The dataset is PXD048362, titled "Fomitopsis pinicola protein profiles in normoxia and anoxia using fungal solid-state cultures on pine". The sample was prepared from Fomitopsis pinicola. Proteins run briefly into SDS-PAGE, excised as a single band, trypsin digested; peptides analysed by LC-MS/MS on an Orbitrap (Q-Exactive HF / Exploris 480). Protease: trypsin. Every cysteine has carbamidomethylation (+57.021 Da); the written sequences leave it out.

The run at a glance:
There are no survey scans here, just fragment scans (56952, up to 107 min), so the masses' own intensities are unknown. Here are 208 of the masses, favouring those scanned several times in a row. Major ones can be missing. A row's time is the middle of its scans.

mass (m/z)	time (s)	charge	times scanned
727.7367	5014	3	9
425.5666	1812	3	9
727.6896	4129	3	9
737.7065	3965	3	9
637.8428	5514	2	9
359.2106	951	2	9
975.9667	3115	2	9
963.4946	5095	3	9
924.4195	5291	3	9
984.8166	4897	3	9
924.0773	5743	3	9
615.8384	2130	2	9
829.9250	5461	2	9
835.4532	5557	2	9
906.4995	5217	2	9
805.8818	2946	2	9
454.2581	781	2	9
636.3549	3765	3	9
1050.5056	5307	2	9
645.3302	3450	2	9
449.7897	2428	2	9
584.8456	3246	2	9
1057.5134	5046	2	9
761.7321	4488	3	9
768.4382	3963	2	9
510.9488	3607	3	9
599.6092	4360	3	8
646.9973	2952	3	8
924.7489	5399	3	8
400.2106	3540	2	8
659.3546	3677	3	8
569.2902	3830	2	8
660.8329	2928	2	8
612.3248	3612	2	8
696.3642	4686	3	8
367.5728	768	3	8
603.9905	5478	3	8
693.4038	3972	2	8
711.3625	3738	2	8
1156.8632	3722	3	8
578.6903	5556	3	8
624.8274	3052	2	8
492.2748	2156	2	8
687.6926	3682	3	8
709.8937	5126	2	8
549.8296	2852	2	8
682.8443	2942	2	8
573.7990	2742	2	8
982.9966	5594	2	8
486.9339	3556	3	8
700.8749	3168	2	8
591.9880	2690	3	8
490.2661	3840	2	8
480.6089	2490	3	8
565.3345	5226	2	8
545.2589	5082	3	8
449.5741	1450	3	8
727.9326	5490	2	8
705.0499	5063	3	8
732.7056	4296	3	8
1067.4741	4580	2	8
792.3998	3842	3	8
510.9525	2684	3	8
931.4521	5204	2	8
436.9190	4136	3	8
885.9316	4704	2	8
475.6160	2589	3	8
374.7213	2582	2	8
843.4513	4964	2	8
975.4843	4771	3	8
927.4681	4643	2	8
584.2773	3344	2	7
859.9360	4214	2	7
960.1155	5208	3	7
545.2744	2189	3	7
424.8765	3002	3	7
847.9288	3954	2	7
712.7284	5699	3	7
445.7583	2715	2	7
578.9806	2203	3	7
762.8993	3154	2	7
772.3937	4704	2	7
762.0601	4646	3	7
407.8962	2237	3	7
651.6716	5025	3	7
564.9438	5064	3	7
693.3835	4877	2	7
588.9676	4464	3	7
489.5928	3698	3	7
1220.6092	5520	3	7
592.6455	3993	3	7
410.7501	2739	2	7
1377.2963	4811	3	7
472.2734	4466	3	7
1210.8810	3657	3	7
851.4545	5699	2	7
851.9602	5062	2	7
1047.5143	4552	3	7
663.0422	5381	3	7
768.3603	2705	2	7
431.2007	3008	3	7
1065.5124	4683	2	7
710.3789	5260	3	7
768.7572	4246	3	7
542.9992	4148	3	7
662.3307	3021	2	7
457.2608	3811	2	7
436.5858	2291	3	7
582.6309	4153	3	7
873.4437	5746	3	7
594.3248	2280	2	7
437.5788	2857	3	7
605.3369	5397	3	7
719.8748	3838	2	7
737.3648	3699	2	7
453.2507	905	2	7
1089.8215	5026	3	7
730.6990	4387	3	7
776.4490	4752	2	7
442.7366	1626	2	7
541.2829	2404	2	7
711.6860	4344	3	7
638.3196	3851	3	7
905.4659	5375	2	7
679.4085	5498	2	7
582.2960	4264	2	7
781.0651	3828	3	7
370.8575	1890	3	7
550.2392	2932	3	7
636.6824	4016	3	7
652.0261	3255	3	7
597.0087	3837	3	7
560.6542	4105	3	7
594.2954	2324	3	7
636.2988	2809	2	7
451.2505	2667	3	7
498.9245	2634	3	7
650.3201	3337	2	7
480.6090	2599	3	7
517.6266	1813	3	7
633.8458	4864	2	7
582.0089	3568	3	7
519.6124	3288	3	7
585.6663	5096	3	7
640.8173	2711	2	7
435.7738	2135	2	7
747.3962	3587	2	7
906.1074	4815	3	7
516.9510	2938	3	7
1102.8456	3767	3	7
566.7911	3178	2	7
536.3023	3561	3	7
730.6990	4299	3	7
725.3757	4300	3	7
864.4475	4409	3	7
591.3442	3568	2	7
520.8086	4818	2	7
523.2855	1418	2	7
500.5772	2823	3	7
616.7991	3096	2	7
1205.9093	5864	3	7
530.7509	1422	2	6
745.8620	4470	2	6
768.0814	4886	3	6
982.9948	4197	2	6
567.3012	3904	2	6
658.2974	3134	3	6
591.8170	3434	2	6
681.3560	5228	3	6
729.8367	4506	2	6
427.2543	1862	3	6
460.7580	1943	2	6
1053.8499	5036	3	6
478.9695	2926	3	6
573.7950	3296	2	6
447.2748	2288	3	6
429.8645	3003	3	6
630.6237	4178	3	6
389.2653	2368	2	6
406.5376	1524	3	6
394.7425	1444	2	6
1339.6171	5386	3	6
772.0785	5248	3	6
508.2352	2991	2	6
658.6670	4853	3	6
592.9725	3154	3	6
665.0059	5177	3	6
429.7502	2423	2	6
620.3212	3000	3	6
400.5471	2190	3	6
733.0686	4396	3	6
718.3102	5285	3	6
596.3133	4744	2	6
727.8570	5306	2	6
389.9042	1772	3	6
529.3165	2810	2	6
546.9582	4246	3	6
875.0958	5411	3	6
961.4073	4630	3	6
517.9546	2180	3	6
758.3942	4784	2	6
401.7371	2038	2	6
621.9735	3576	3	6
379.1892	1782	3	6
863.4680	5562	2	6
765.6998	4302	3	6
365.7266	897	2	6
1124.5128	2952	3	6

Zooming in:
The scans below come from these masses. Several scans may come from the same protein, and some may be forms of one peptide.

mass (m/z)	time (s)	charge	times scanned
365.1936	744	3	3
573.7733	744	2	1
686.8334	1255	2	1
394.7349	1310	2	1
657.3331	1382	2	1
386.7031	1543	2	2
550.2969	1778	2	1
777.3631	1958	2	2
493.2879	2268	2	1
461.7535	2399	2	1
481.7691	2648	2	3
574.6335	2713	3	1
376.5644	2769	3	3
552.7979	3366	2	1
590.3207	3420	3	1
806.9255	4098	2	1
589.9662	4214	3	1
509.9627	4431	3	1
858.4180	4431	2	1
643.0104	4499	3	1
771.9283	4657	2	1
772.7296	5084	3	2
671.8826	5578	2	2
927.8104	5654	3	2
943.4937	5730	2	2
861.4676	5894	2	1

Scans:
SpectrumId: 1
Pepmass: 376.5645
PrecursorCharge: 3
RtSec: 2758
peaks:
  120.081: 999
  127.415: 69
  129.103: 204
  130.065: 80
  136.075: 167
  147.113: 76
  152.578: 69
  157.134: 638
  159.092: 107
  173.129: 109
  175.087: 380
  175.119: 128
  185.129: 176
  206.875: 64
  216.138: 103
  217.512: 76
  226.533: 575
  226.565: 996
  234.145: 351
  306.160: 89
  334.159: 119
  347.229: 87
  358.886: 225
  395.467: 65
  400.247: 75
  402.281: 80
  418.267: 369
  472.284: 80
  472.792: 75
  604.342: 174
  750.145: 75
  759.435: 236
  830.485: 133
Fragment matches: 175.119 is y1 +R, 402.281 is y3 +KV, 759.435 is y6 +ELD, 830.485 is y7 +A, 472.284 is y8++ +L, 185.129 is b2 +AI, 157.134 is a2
Peptide call: AILAELDKVR (firm, 99%)
From: Peptidyl-prolyl cis-trans isomerase D (FOMPIDRAFT_161848, S8EJ09, Fomitopsis schrenkii)

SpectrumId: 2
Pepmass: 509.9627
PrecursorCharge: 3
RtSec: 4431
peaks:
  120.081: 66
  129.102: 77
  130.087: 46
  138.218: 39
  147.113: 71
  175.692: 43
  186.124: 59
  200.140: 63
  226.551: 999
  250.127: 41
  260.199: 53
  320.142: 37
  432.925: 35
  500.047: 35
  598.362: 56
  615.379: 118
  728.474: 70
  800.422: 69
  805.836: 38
Fragment matches: 147.113 is y1 +K, 260.199 is y2 +L, 615.379 is y5 +QQV, 728.474 is y6 +L, 186.124 is b2 +GK, 800.422 is b8, 129.102 is y1-H2O, 130.087 is y1-NH3, 598.362 is y5-NH3
Peptide call: GKLSVEDALQQVLK (good, 90%)
From: 40S ribosomal protein S12 (FOMPIDRAFT_1023607, S8FRK0, Fomitopsis schrenkii)

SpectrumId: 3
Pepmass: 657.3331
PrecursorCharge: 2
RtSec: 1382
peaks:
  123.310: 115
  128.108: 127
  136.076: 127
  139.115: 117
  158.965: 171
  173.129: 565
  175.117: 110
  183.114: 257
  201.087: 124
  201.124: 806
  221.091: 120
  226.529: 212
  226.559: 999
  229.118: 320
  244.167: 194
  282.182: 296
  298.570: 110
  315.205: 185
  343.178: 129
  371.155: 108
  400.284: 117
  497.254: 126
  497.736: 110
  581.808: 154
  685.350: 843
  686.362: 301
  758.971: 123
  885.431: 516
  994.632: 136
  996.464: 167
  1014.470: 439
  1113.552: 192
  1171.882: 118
Fragment matches: 244.167 is y2 +PK, 315.205 is y3 +A, 685.350 is y7, 343.178 is y7++, 885.431 is y9 +AE, 1014.470 is y10 +E, 1113.552 is y11 +V, 201.124 is b2 +VT, 996.464 is y10-H2O, 183.114 is b2-H2O, 282.182 is b3-H2O, 173.129 is a2, 201.087 is internal-EA, 229.118 is internal-VE, 371.155 is internal-PASD
Peptide call: VTVEAEPASDAPK (firm, 99%)
From: 40S ribosomal protein S12 (FOMPIDRAFT_1023607, S8FRK0, Fomitopsis schrenkii)

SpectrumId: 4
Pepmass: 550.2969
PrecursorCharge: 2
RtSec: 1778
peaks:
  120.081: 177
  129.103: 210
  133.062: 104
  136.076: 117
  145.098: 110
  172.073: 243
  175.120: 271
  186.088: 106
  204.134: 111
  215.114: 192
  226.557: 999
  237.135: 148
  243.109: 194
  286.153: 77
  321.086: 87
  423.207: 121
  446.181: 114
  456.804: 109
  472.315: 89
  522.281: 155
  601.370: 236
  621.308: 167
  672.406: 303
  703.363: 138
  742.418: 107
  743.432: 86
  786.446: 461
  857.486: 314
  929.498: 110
Fragment matches: 175.120 is y1 +R, 601.370 is y5, 672.406 is y6 +A, 786.446 is y7 +N, 857.486 is y8 +A, 172.073 is b3 +GGG, 243.109 is b4 +A, 215.114 is a4, 186.088 is internal-GGA
Peptide call: GGGAANAEIALR (firm, 99%)
From: Peptidyl-prolyl cis-trans isomerase D (FOMPIDRAFT_161848, S8EJ09, Fomitopsis schrenkii)

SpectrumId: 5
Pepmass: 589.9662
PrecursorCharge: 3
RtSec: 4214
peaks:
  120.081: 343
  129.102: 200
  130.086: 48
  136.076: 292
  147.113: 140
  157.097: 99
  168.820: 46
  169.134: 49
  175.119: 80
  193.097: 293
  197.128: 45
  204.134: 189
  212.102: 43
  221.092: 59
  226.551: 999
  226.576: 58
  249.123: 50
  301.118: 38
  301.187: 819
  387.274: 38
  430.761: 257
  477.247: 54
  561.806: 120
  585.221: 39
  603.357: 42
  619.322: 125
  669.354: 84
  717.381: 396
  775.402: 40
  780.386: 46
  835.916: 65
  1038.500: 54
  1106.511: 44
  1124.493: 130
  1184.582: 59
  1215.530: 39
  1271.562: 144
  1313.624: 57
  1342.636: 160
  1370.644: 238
Fragment matches: 175.119 is y1 +R, 603.357 is y5, 430.761 is y7++ +TR, 561.806 is y9++ +FD, 619.322 is y10++ +D, 717.381 is y12++ +PV, 221.092 is b2 +GY, 193.097 is a2, 120.081 is imm F, 136.076 is imm Y
Peptide call: GYNPVDFDTRPLFAR (firm, 99%)
From: YTH domain-containing protein (FOMPIDRAFT_1115044, S8ELC0, Fomitopsis schrenkii)

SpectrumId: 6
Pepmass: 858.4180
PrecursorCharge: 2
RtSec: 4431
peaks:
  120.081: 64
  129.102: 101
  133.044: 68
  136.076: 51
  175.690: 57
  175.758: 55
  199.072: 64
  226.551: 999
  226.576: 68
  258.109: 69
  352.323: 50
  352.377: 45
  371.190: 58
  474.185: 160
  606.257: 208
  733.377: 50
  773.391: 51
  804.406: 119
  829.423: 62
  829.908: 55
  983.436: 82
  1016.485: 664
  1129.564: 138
Fragment matches: 804.406 is y7, 1016.485 is y9 +PD, 1129.564 is y10 +L, 474.185 is b4, 199.072 is b2-H2O
Peptide call: DTQELLPDAGQEMLR (good, 90%)
From: YTH domain-containing protein (FOMPIDRAFT_1115044, S8ELC0, Fomitopsis schrenkii)

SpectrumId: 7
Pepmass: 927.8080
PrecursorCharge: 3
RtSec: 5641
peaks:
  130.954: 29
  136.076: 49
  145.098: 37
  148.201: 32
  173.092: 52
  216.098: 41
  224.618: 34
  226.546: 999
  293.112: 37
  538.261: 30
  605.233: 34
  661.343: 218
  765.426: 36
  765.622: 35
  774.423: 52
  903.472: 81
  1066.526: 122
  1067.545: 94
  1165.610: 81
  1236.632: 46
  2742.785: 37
Fragment matches: 661.343 is y6, 774.423 is y7 +L, 903.472 is y8 +E, 1066.526 is y9 +Y, 1165.610 is y10 +V, 1236.632 is y11 +A, 216.098 is b2 +TN, 136.076 is imm Y
Peptide call: TNSGTLVINDTTSQLAVYELPFGGQR (good, 90%)
From: Aldehyde dehydrogenase (FOMPIDRAFT_1031971, S8FG50, Fomitopsis schrenkii)

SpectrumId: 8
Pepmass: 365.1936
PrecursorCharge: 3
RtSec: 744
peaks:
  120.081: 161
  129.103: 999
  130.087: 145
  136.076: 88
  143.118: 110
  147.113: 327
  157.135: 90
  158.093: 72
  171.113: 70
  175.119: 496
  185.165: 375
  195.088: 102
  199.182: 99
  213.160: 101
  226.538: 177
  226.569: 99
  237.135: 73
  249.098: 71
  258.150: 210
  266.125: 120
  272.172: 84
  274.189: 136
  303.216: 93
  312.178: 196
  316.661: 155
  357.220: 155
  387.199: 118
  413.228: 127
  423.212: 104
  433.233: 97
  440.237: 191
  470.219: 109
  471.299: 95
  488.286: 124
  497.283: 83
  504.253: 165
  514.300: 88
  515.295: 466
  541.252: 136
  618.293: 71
Fragment matches: 175.119 is y1 +R, 312.178 is y2 +H, 440.237 is y3 +Q, 266.125 is b2 +HQ, 470.219 is b4 +FG, 541.252 is b5 +A, 158.093 is y1-NH3, 423.212 is y3-NH3, 249.098 is b2-NH3, 120.081 is imm F
Peptide call: HQFGALQHR (firm, 99%)
From: TMEM205-like domain-containing protein (DAEQUDRAFT_720081, A0A165UH49, Daedalea quercina)

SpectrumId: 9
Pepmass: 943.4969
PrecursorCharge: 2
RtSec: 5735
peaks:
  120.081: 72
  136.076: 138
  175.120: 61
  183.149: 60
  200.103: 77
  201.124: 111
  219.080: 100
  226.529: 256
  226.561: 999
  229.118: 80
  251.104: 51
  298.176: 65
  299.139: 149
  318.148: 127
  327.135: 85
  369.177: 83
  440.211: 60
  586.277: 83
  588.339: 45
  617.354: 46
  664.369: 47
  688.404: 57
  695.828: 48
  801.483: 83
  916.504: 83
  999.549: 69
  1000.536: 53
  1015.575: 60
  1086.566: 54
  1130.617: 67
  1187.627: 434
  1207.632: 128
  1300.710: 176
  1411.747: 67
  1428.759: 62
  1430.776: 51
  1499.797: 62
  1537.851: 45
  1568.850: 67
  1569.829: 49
Fragment matches: 175.120 is y1 +R, 617.354 is y5, 688.404 is y6 +A, 801.483 is y7 +I, 916.504 is y8 +D, 1015.575 is y9 +V, 1130.617 is y10 +D, 1187.627 is y11 +G, 1300.710 is y12 +I, 1428.759 is y13 +Q, 1499.797 is y14 +A, 229.118 is b2 +DI, 586.277 is b6, 1411.747 is y13-NH3, 369.177 is b4-H2O, 440.211 is b5-H2O, 201.124 is a2
Peptide call: DIGTAQIGDVDIASELIR (firm, 99%)
From: Transcription factor (DAEQUDRAFT_696411, A0A165MPC0, Daedalea quercina)

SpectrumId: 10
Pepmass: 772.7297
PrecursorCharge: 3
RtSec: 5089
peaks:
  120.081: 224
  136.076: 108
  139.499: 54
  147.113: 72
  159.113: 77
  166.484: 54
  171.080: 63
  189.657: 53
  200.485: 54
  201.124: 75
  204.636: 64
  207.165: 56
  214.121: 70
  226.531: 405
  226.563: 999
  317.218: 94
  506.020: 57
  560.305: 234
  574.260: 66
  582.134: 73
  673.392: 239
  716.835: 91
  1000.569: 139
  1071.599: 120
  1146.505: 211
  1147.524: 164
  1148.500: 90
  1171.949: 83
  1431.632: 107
Fragment matches: 147.113 is y1 +K, 317.218 is y3 +GI, 159.113 is y3++, 560.305 is y6 +GAD, 673.392 is y7 +I, 1000.569 is y10 +DIV, 1071.599 is y11 +A, 1146.505 is b11, 1431.632 is b14 +VAD, 120.081 is imm F
Peptide call: SVLHFSDGTSDVADIVIGADGIK (good, 90%)
From: FAD/NAD-binding domain-containing protein (FOMPIDRAFT_151478, S8FJK7, Fomitopsis schrenkii)

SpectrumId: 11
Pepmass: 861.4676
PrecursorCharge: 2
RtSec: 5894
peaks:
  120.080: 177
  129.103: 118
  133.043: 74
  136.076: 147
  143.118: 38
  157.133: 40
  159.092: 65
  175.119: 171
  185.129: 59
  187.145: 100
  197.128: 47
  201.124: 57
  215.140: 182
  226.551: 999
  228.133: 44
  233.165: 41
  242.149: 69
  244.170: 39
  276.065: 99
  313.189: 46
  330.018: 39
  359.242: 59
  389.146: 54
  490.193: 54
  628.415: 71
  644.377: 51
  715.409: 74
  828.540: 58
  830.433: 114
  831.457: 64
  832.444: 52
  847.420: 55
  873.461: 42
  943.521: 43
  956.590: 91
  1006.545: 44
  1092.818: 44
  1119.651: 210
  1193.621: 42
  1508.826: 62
Fragment matches: -
Peptide call: no reliable match

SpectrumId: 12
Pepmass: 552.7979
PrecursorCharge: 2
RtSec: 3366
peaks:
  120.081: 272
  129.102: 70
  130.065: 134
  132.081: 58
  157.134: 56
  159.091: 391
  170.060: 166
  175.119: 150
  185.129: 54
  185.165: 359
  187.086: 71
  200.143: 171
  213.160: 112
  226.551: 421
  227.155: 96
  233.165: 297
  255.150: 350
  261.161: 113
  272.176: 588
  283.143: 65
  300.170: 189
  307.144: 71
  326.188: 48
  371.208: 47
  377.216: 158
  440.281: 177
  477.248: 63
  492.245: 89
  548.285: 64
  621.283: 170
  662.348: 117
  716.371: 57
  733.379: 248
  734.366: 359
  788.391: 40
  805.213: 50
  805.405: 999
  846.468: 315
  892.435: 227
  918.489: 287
Fragment matches: 307.144 is y2 +CK, 477.248 is y4 +GL, 548.285 is y5 +A, 734.366 is y6 +W, 892.435 is y8 +GT, 213.160 is b2 +VL, 129.102 is y1-H2O, 185.165 is a2, 159.091 is imm W
Peptide call: VLGTWAGLCK (firm, 99%)
From: 40S ribosomal protein S12 (FOMPIDRAFT_1023607, S8FRK0, Fomitopsis schrenkii)

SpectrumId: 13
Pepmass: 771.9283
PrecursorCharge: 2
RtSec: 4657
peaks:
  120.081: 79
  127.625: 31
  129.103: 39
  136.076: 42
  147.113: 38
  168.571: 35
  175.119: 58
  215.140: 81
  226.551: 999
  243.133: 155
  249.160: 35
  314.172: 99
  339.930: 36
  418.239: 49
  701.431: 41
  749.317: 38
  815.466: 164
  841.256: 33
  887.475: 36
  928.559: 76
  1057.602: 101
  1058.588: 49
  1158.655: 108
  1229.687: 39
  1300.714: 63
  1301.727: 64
Fragment matches: 175.119 is y1 +R, 418.239 is y4 +SGV, 701.431 is y7 +GLI, 928.559 is y9 +LN, 1057.602 is y10 +E, 1158.655 is y11 +T, 1229.687 is y12 +A, 1300.714 is y13 +A, 243.133 is b2 +LE, 314.172 is b3 +A, 215.140 is a2, 1301.727 is y13 isotope
Peptide call: LEAATELNGLISGVR (firm, 99%)
From: Aldehyde dehydrogenase (FOMPIDRAFT_1031971, S8FG50, Fomitopsis schrenkii)

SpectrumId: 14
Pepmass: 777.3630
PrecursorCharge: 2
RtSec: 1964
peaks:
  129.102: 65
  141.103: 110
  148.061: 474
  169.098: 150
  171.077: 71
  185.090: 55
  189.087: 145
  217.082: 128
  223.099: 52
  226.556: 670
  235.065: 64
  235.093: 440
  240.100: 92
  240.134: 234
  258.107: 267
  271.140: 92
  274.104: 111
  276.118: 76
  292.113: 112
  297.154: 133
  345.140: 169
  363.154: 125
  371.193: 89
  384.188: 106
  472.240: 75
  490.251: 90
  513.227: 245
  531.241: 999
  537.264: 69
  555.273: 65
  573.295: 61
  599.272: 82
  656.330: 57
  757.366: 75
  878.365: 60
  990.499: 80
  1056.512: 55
Fragment matches: 148.061 is y1 +E, 235.093 is y2 +S, 292.113 is y3 +G, 363.154 is y4 +A, 531.241 is y6 +PA, 189.087 is b2 +TS, 276.118 is b3 +S, 490.251 is b5 +IT, 217.082 is y2-H2O, 274.104 is y3-H2O, 345.140 is y4-H2O, 513.227 is y6-H2O, 171.077 is b2-H2O, 258.107 is b3-H2O, 371.193 is b4-H2O, 472.240 is b5-H2O, 141.103 is internal-PA-CO, 169.098 is internal-PA, 240.134 is internal-PAA, 297.154 is internal-PAAG, 384.188 is internal-PAAGS
Peptide call: TSSITTTTTEPAAGSE (firm, 99%)
From: Protein YOP1 (FOMPIDRAFT_1124144, S8E4K5, Fomitopsis schrenkii)

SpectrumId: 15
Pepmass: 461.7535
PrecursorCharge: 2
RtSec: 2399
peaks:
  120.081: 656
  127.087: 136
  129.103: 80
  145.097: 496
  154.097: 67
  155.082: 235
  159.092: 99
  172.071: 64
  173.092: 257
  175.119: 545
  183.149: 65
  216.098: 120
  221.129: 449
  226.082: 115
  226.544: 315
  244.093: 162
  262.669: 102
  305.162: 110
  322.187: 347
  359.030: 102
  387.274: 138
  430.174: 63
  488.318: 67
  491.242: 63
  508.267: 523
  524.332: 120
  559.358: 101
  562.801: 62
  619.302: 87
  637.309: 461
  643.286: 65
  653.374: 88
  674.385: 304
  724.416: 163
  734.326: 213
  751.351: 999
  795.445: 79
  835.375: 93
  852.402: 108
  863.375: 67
Fragment matches: 175.119 is y1 +R, 387.274 is y3 +VI, 488.318 is y4 +T, 559.358 is y5 +A, 674.385 is y6 +D, 221.129 is a2, 120.081 is imm F
Peptide call: TFDATVIR (firm, 98%)
From: Transcription factor (DAEQUDRAFT_696411, A0A165MPC0, Daedalea quercina)
Another precursor seems to contribute: QAFDQAAEHLVR, 3+, precursor 462.24. Ions: 524.332 is y4, 653.374 is y5, 724.416 is y6, 795.445 is y7

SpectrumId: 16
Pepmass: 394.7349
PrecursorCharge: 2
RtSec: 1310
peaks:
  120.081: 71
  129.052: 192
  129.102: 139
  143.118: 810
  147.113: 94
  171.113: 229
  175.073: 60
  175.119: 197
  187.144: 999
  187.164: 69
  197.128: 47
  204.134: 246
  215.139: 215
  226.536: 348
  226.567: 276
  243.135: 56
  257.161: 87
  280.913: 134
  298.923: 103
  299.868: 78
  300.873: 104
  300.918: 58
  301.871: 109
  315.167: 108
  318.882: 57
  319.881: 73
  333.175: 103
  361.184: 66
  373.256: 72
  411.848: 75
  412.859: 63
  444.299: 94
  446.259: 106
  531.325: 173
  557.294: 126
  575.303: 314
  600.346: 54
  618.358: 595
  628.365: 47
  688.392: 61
Fragment matches: 175.119 is y1 +R, 373.256 is y3 +VV, 531.325 is y5 +SA, 618.358 is y6 +S, 171.113 is b2 +GL, 257.161 is y2-NH3, 600.346 is y6-H2O, 143.118 is a2
Peptide call: GLSSAVVR (firm, 99%)
From: Dolichol-phosphate mannosyltransferase subunit 1 (FOMPIDRAFT_67083, S8EI81, Fomitopsis schrenkii)
Another precursor seems to contribute: TIELEGK, 2+, precursor 395.22. Ions: 147.113 is y1, 204.134 is y2, 215.139 is b2, 333.175 is y3, 446.259 is y4, 575.303 is y5, 688.392 is y6

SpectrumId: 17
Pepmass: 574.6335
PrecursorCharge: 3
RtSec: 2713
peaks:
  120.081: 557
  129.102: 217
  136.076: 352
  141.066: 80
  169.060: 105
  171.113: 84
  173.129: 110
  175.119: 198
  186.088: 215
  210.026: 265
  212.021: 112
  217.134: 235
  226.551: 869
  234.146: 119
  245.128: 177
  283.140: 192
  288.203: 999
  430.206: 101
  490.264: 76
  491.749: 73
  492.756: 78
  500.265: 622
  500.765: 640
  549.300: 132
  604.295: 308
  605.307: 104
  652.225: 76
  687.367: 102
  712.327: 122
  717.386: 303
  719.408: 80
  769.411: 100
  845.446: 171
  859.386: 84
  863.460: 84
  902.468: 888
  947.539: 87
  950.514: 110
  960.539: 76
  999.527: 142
Fragment matches: 234.146 is y2 +SK, 719.408 is y6, 960.539 is y8 +QL, 549.300 is y9++ +H, 687.367 is y11++ +YL, 186.088 is b2 +AN, 129.102 is y1-H2O, 169.060 is b2-NH3, 136.076 is imm Y
Peptide call: ANYYLHQLDKELSK (good, 90%)
From: Protein YOP1 (FOMPIDRAFT_1124144, S8E4K5, Fomitopsis schrenkii)
Another precursor seems to contribute: FPGQLNSDLR, 2+, precursor 573.80. Ions: 175.119 is y1, 245.128 is b2, 288.203 is y2, 490.264 is y4, 845.446 is y7, 902.468 is y8, 999.527 is y9

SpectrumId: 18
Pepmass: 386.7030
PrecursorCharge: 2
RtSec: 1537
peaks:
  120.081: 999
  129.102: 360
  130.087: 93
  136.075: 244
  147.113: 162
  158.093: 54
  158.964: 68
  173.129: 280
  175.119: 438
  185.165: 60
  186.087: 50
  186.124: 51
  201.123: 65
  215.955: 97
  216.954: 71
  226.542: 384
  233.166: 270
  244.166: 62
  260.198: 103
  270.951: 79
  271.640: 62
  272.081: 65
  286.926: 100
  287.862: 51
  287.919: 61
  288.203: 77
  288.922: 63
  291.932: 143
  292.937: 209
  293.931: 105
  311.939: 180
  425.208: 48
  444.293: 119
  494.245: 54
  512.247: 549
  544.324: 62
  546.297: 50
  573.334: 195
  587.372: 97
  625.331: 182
Fragment matches: -
Peptide call: not identified

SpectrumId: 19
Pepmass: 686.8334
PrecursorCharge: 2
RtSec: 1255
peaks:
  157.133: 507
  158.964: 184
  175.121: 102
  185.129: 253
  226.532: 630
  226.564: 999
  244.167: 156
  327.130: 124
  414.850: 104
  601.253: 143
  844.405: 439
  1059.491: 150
Fragment matches: 244.167 is y2 +PK, 844.405 is y8, 1059.491 is y10 +NT, 185.129 is b2 +AI, 157.133 is a2
Peptide call: AIENTPTADDTPK (good, 90%)
From: Peptidyl-prolyl cis-trans isomerase D (FOMPIDRAFT_161848, S8EJ09, Fomitopsis schrenkii)

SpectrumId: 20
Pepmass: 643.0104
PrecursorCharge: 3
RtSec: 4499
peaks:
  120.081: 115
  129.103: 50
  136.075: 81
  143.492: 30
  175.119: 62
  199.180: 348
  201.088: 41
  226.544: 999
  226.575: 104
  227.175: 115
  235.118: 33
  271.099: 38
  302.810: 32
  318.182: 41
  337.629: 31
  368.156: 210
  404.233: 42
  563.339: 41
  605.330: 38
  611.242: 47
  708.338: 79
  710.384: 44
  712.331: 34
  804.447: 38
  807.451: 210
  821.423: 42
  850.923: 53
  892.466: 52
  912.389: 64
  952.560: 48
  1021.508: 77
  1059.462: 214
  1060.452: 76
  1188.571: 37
Fragment matches: 175.119 is y1 +R, 563.339 is y5, 807.451 is y7 +PF, 404.233 is y7++, 708.338 is b7, 821.423 is b8 +I, 892.466 is b9 +A, 1021.508 is b10 +E, 318.182 is internal-FGL, 120.081 is imm F
Peptide call: AQVHSNAIAEVPFAFGLR (good, 90%)
From: Dolichol-phosphate mannosyltransferase subunit 1 (FOMPIDRAFT_67083, S8EI81, Fomitopsis schrenkii)

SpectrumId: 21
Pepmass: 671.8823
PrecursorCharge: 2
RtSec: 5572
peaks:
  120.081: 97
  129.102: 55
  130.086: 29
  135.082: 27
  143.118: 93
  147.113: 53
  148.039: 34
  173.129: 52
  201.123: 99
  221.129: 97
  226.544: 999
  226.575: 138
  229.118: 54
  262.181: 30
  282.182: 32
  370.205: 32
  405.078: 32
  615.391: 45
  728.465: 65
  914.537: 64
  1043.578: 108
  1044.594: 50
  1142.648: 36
Against scan 2, this peptide measures about 185.12 Da lighter. The peaks in common include that scan's y1, y5 and y6.
Fragment matches: 147.113 is y1 +K, 615.391 is y5, 728.465 is y6 +L, 914.537 is y8 +DA, 1043.578 is y9 +E, 1142.648 is y10 +V, 201.123 is b2 +LS, 129.102 is y1-H2O, 130.086 is y1-NH3, 282.182 is b3-H2O, 173.129 is a2
Peptide call: LSVEDALQQVLK (firm, 99%)
From: 40S ribosomal protein S12 (FOMPIDRAFT_1023607, S8FRK0, Fomitopsis schrenkii)

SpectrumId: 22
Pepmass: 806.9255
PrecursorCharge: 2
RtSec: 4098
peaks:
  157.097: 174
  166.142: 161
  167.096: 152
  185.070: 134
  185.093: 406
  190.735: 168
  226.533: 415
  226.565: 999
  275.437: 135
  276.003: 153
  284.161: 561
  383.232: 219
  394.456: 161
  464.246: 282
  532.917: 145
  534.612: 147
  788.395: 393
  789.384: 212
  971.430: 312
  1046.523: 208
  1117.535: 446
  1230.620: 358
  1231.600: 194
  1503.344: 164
Fragment matches: 1117.535 is y11, 1230.620 is y12 +I, 185.093 is b2 +SP, 284.161 is b3 +V, 383.232 is b4 +V, 157.097 is a2
Peptide call: SPVVIADDADLDLAAK (good, 90%)
From: Aldehyde dehydrogenase (FOMPIDRAFT_1031971, S8FG50, Fomitopsis schrenkii)

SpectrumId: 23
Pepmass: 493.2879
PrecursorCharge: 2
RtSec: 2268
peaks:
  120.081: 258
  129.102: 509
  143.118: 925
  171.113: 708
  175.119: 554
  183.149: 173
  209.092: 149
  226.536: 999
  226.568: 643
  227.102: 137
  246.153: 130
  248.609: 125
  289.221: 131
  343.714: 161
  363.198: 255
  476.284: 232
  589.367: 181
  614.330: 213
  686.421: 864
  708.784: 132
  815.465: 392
Fragment matches: 175.119 is y1 +R, 363.198 is y3 +ST, 476.284 is y4 +L, 589.367 is y5 +L, 686.421 is y6 +P, 343.714 is y6++, 815.465 is y7 +E, 171.113 is b2 +AV, 143.118 is a2, 209.092 is internal-EP-H2O, 227.102 is internal-EP
Peptide call: AVEPLLSTR (firm, 99%)
From: Uncharacterized protein (FOMPIDRAFT_1044491, S8ESY2, Fomitopsis schrenkii)

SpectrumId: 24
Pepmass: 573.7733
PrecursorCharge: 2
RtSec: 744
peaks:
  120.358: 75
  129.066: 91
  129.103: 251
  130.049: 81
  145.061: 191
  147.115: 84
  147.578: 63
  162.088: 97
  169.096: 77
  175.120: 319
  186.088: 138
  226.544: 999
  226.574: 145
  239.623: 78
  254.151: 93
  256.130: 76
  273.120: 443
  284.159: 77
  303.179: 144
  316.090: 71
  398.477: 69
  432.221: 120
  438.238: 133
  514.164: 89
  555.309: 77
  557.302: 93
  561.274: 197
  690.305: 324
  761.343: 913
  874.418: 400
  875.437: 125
Fragment matches: 175.120 is y1 +R, 303.179 is y2 +Q, 432.221 is y3 +E, 690.305 is y5 +EE, 761.343 is y6 +A, 145.061 is b2 +SG, 273.120 is b3 +Q, 186.088 is internal-GQ
Peptide call: SGQLAEEEQR (firm, 99%)
From: Cytochrome P450 (FOMPIDRAFT_91063, S8FNY4, Fomitopsis schrenkii)

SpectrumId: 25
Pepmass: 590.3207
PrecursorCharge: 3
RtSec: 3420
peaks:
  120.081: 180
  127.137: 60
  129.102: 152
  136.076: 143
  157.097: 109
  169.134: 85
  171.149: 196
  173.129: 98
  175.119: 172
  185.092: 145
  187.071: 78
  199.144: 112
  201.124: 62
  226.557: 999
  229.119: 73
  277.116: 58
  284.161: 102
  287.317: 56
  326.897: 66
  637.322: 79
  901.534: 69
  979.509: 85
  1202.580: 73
Fragment matches: 175.119 is y1 +R, 637.322 is y12++, 185.092 is b2 +SP, 284.161 is b3 +V, 157.097 is a2
Peptide call: SPVVIADDADLDLAAKR (good, 90%)
From: Aldehyde dehydrogenase (FOMPIDRAFT_1031971, S8FG50, Fomitopsis schrenkii)

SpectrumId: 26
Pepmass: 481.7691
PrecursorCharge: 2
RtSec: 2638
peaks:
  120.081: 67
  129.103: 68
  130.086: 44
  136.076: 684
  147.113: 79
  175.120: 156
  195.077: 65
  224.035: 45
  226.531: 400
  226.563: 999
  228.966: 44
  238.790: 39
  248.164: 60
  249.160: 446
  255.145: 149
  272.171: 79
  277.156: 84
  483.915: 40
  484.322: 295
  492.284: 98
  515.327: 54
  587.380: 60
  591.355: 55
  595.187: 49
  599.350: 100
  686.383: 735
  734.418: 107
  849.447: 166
Fragment matches: 175.120 is y1 +R, 272.171 is y2 +P, 484.322 is y4 +IV, 599.350 is y5 +D, 686.383 is y6 +S, 849.447 is y7 +Y, 277.156 is b2 +LY, 255.145 is y2-NH3, 249.160 is a2, 136.076 is imm Y
Peptide call: LYSDIVPR (firm, 99%)
From: Peptidyl-prolyl cis-trans isomerase D (FOMPIDRAFT_161848, S8EJ09, Fomitopsis schrenkii)

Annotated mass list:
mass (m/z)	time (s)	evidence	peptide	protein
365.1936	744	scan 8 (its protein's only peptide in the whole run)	HQFGALQHR	TMEM205-like domain-containing protein (A0A165UH49) (rests on one peptide)
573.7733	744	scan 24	SGQLAEEEQR	Cytochrome P450 (S8FNY4)
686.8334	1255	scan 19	AIENTPTADDTPK	Peptidyl-prolyl cis-trans isomerase D (S8EJ09)
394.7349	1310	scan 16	GLSSAVVR	Dolichol-phosphate mannosyltransferase subunit 1 (S8EI81)
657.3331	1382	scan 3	VTVEAEPASDAPK	40S ribosomal protein S12 (S8FRK0)
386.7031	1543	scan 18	no label	-
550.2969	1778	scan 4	GGGAANAEIALR	Peptidyl-prolyl cis-trans isomerase D (S8EJ09)
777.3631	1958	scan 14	TSSITTTTTEPAAGSE	Protein YOP1 (S8E4K5)
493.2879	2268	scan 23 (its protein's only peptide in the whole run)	AVEPLLSTR	Uncharacterized protein (S8ESY2) (rests on one peptide)
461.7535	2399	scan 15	TFDATVIR	Transcription factor (A0A165MPC0)
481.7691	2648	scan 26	LYSDIVPR	Peptidyl-prolyl cis-trans isomerase D (S8EJ09)
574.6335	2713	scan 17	ANYYLHQLDKELSK	Protein YOP1 (S8E4K5)
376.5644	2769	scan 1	AILAELDKVR	Peptidyl-prolyl cis-trans isomerase D (S8EJ09)
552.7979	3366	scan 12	VLGTWAGLCK	40S ribosomal protein S12 (S8FRK0)
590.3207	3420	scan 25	SPVVIADDADLDLAAKR	Aldehyde dehydrogenase (S8FG50)
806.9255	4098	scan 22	SPVVIADDADLDLAAK	Aldehyde dehydrogenase (S8FG50)
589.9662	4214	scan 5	GYNPVDFDTRPLFAR	YTH domain-containing protein (S8ELC0)
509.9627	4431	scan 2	GKLSVEDALQQVLK	40S ribosomal protein S12 (S8FRK0)
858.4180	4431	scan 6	DTQELLPDAGQEMLR	YTH domain-containing protein (S8ELC0)
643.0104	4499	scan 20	AQVHSNAIAEVPFAFGLR	Dolichol-phosphate mannosyltransferase subunit 1 (S8EI81)
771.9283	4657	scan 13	LEAATELNGLISGVR	Aldehyde dehydrogenase (S8FG50)
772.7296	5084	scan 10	SVLHFSDGTSDVADIVIGADGIK	FAD/NAD-binding domain-containing protein (S8FJK7)
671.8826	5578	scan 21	LSVEDALQQVLK	40S ribosomal protein S12 (S8FRK0)
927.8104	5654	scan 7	TNSGTLVINDTTSQLAVYELPFGGQR	Aldehyde dehydrogenase (S8FG50)
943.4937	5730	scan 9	DIGTAQIGDVDIASELIR	Transcription factor (A0A165MPC0)
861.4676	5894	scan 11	no label	-

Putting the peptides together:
- Scans 1, 4, 19 and 26: 4 peptides of Peptidyl-prolyl cis-trans isomerase D (FOMPIDRAFT_161848, S8EJ09, Fomitopsis schrenkii). These scans cover residues 26-33, 150-162, 284-295 and 346-355 of its 374 residues.
- Scans 2, 3, 12 and 21: 4 peptides of 40S ribosomal protein S12 (FOMPIDRAFT_1023607, S8FRK0, Fomitopsis schrenkii). These scans cover residues 13-39 and 100-109 of its 147 residues.
- Scans 5 and 6: 2 peptides of YTH domain-containing protein (FOMPIDRAFT_1115044, S8ELC0, Fomitopsis schrenkii). These scans cover residues 517-531 and 649-663 of its 810 residues.
- Scans 7, 13, 22 and 25: 4 peptides of Aldehyde dehydrogenase (FOMPIDRAFT_1031971, S8FG50, Fomitopsis schrenkii). These scans cover residues 70-84, 228-244 and 396-421 of its 480 residues.
- Scans 9 and 15: 2 peptides of Transcription factor (DAEQUDRAFT_696411, A0A165MPC0, Daedalea quercina). These scans cover residues 88-105 and 342-349 of its 902 residues.
- Scans 14 and 17: 2 peptides of Protein YOP1 (FOMPIDRAFT_1124144, S8E4K5, Fomitopsis schrenkii). These scans cover residues 19-32 and 165-180 of its 180 residues.
- Scans 16 and 20: 2 peptides of Dolichol-phosphate mannosyltransferase subunit 1 (FOMPIDRAFT_67083, S8EI81, Fomitopsis schrenkii). These scans cover residues 80-87 and 198-215 of its 283 residues.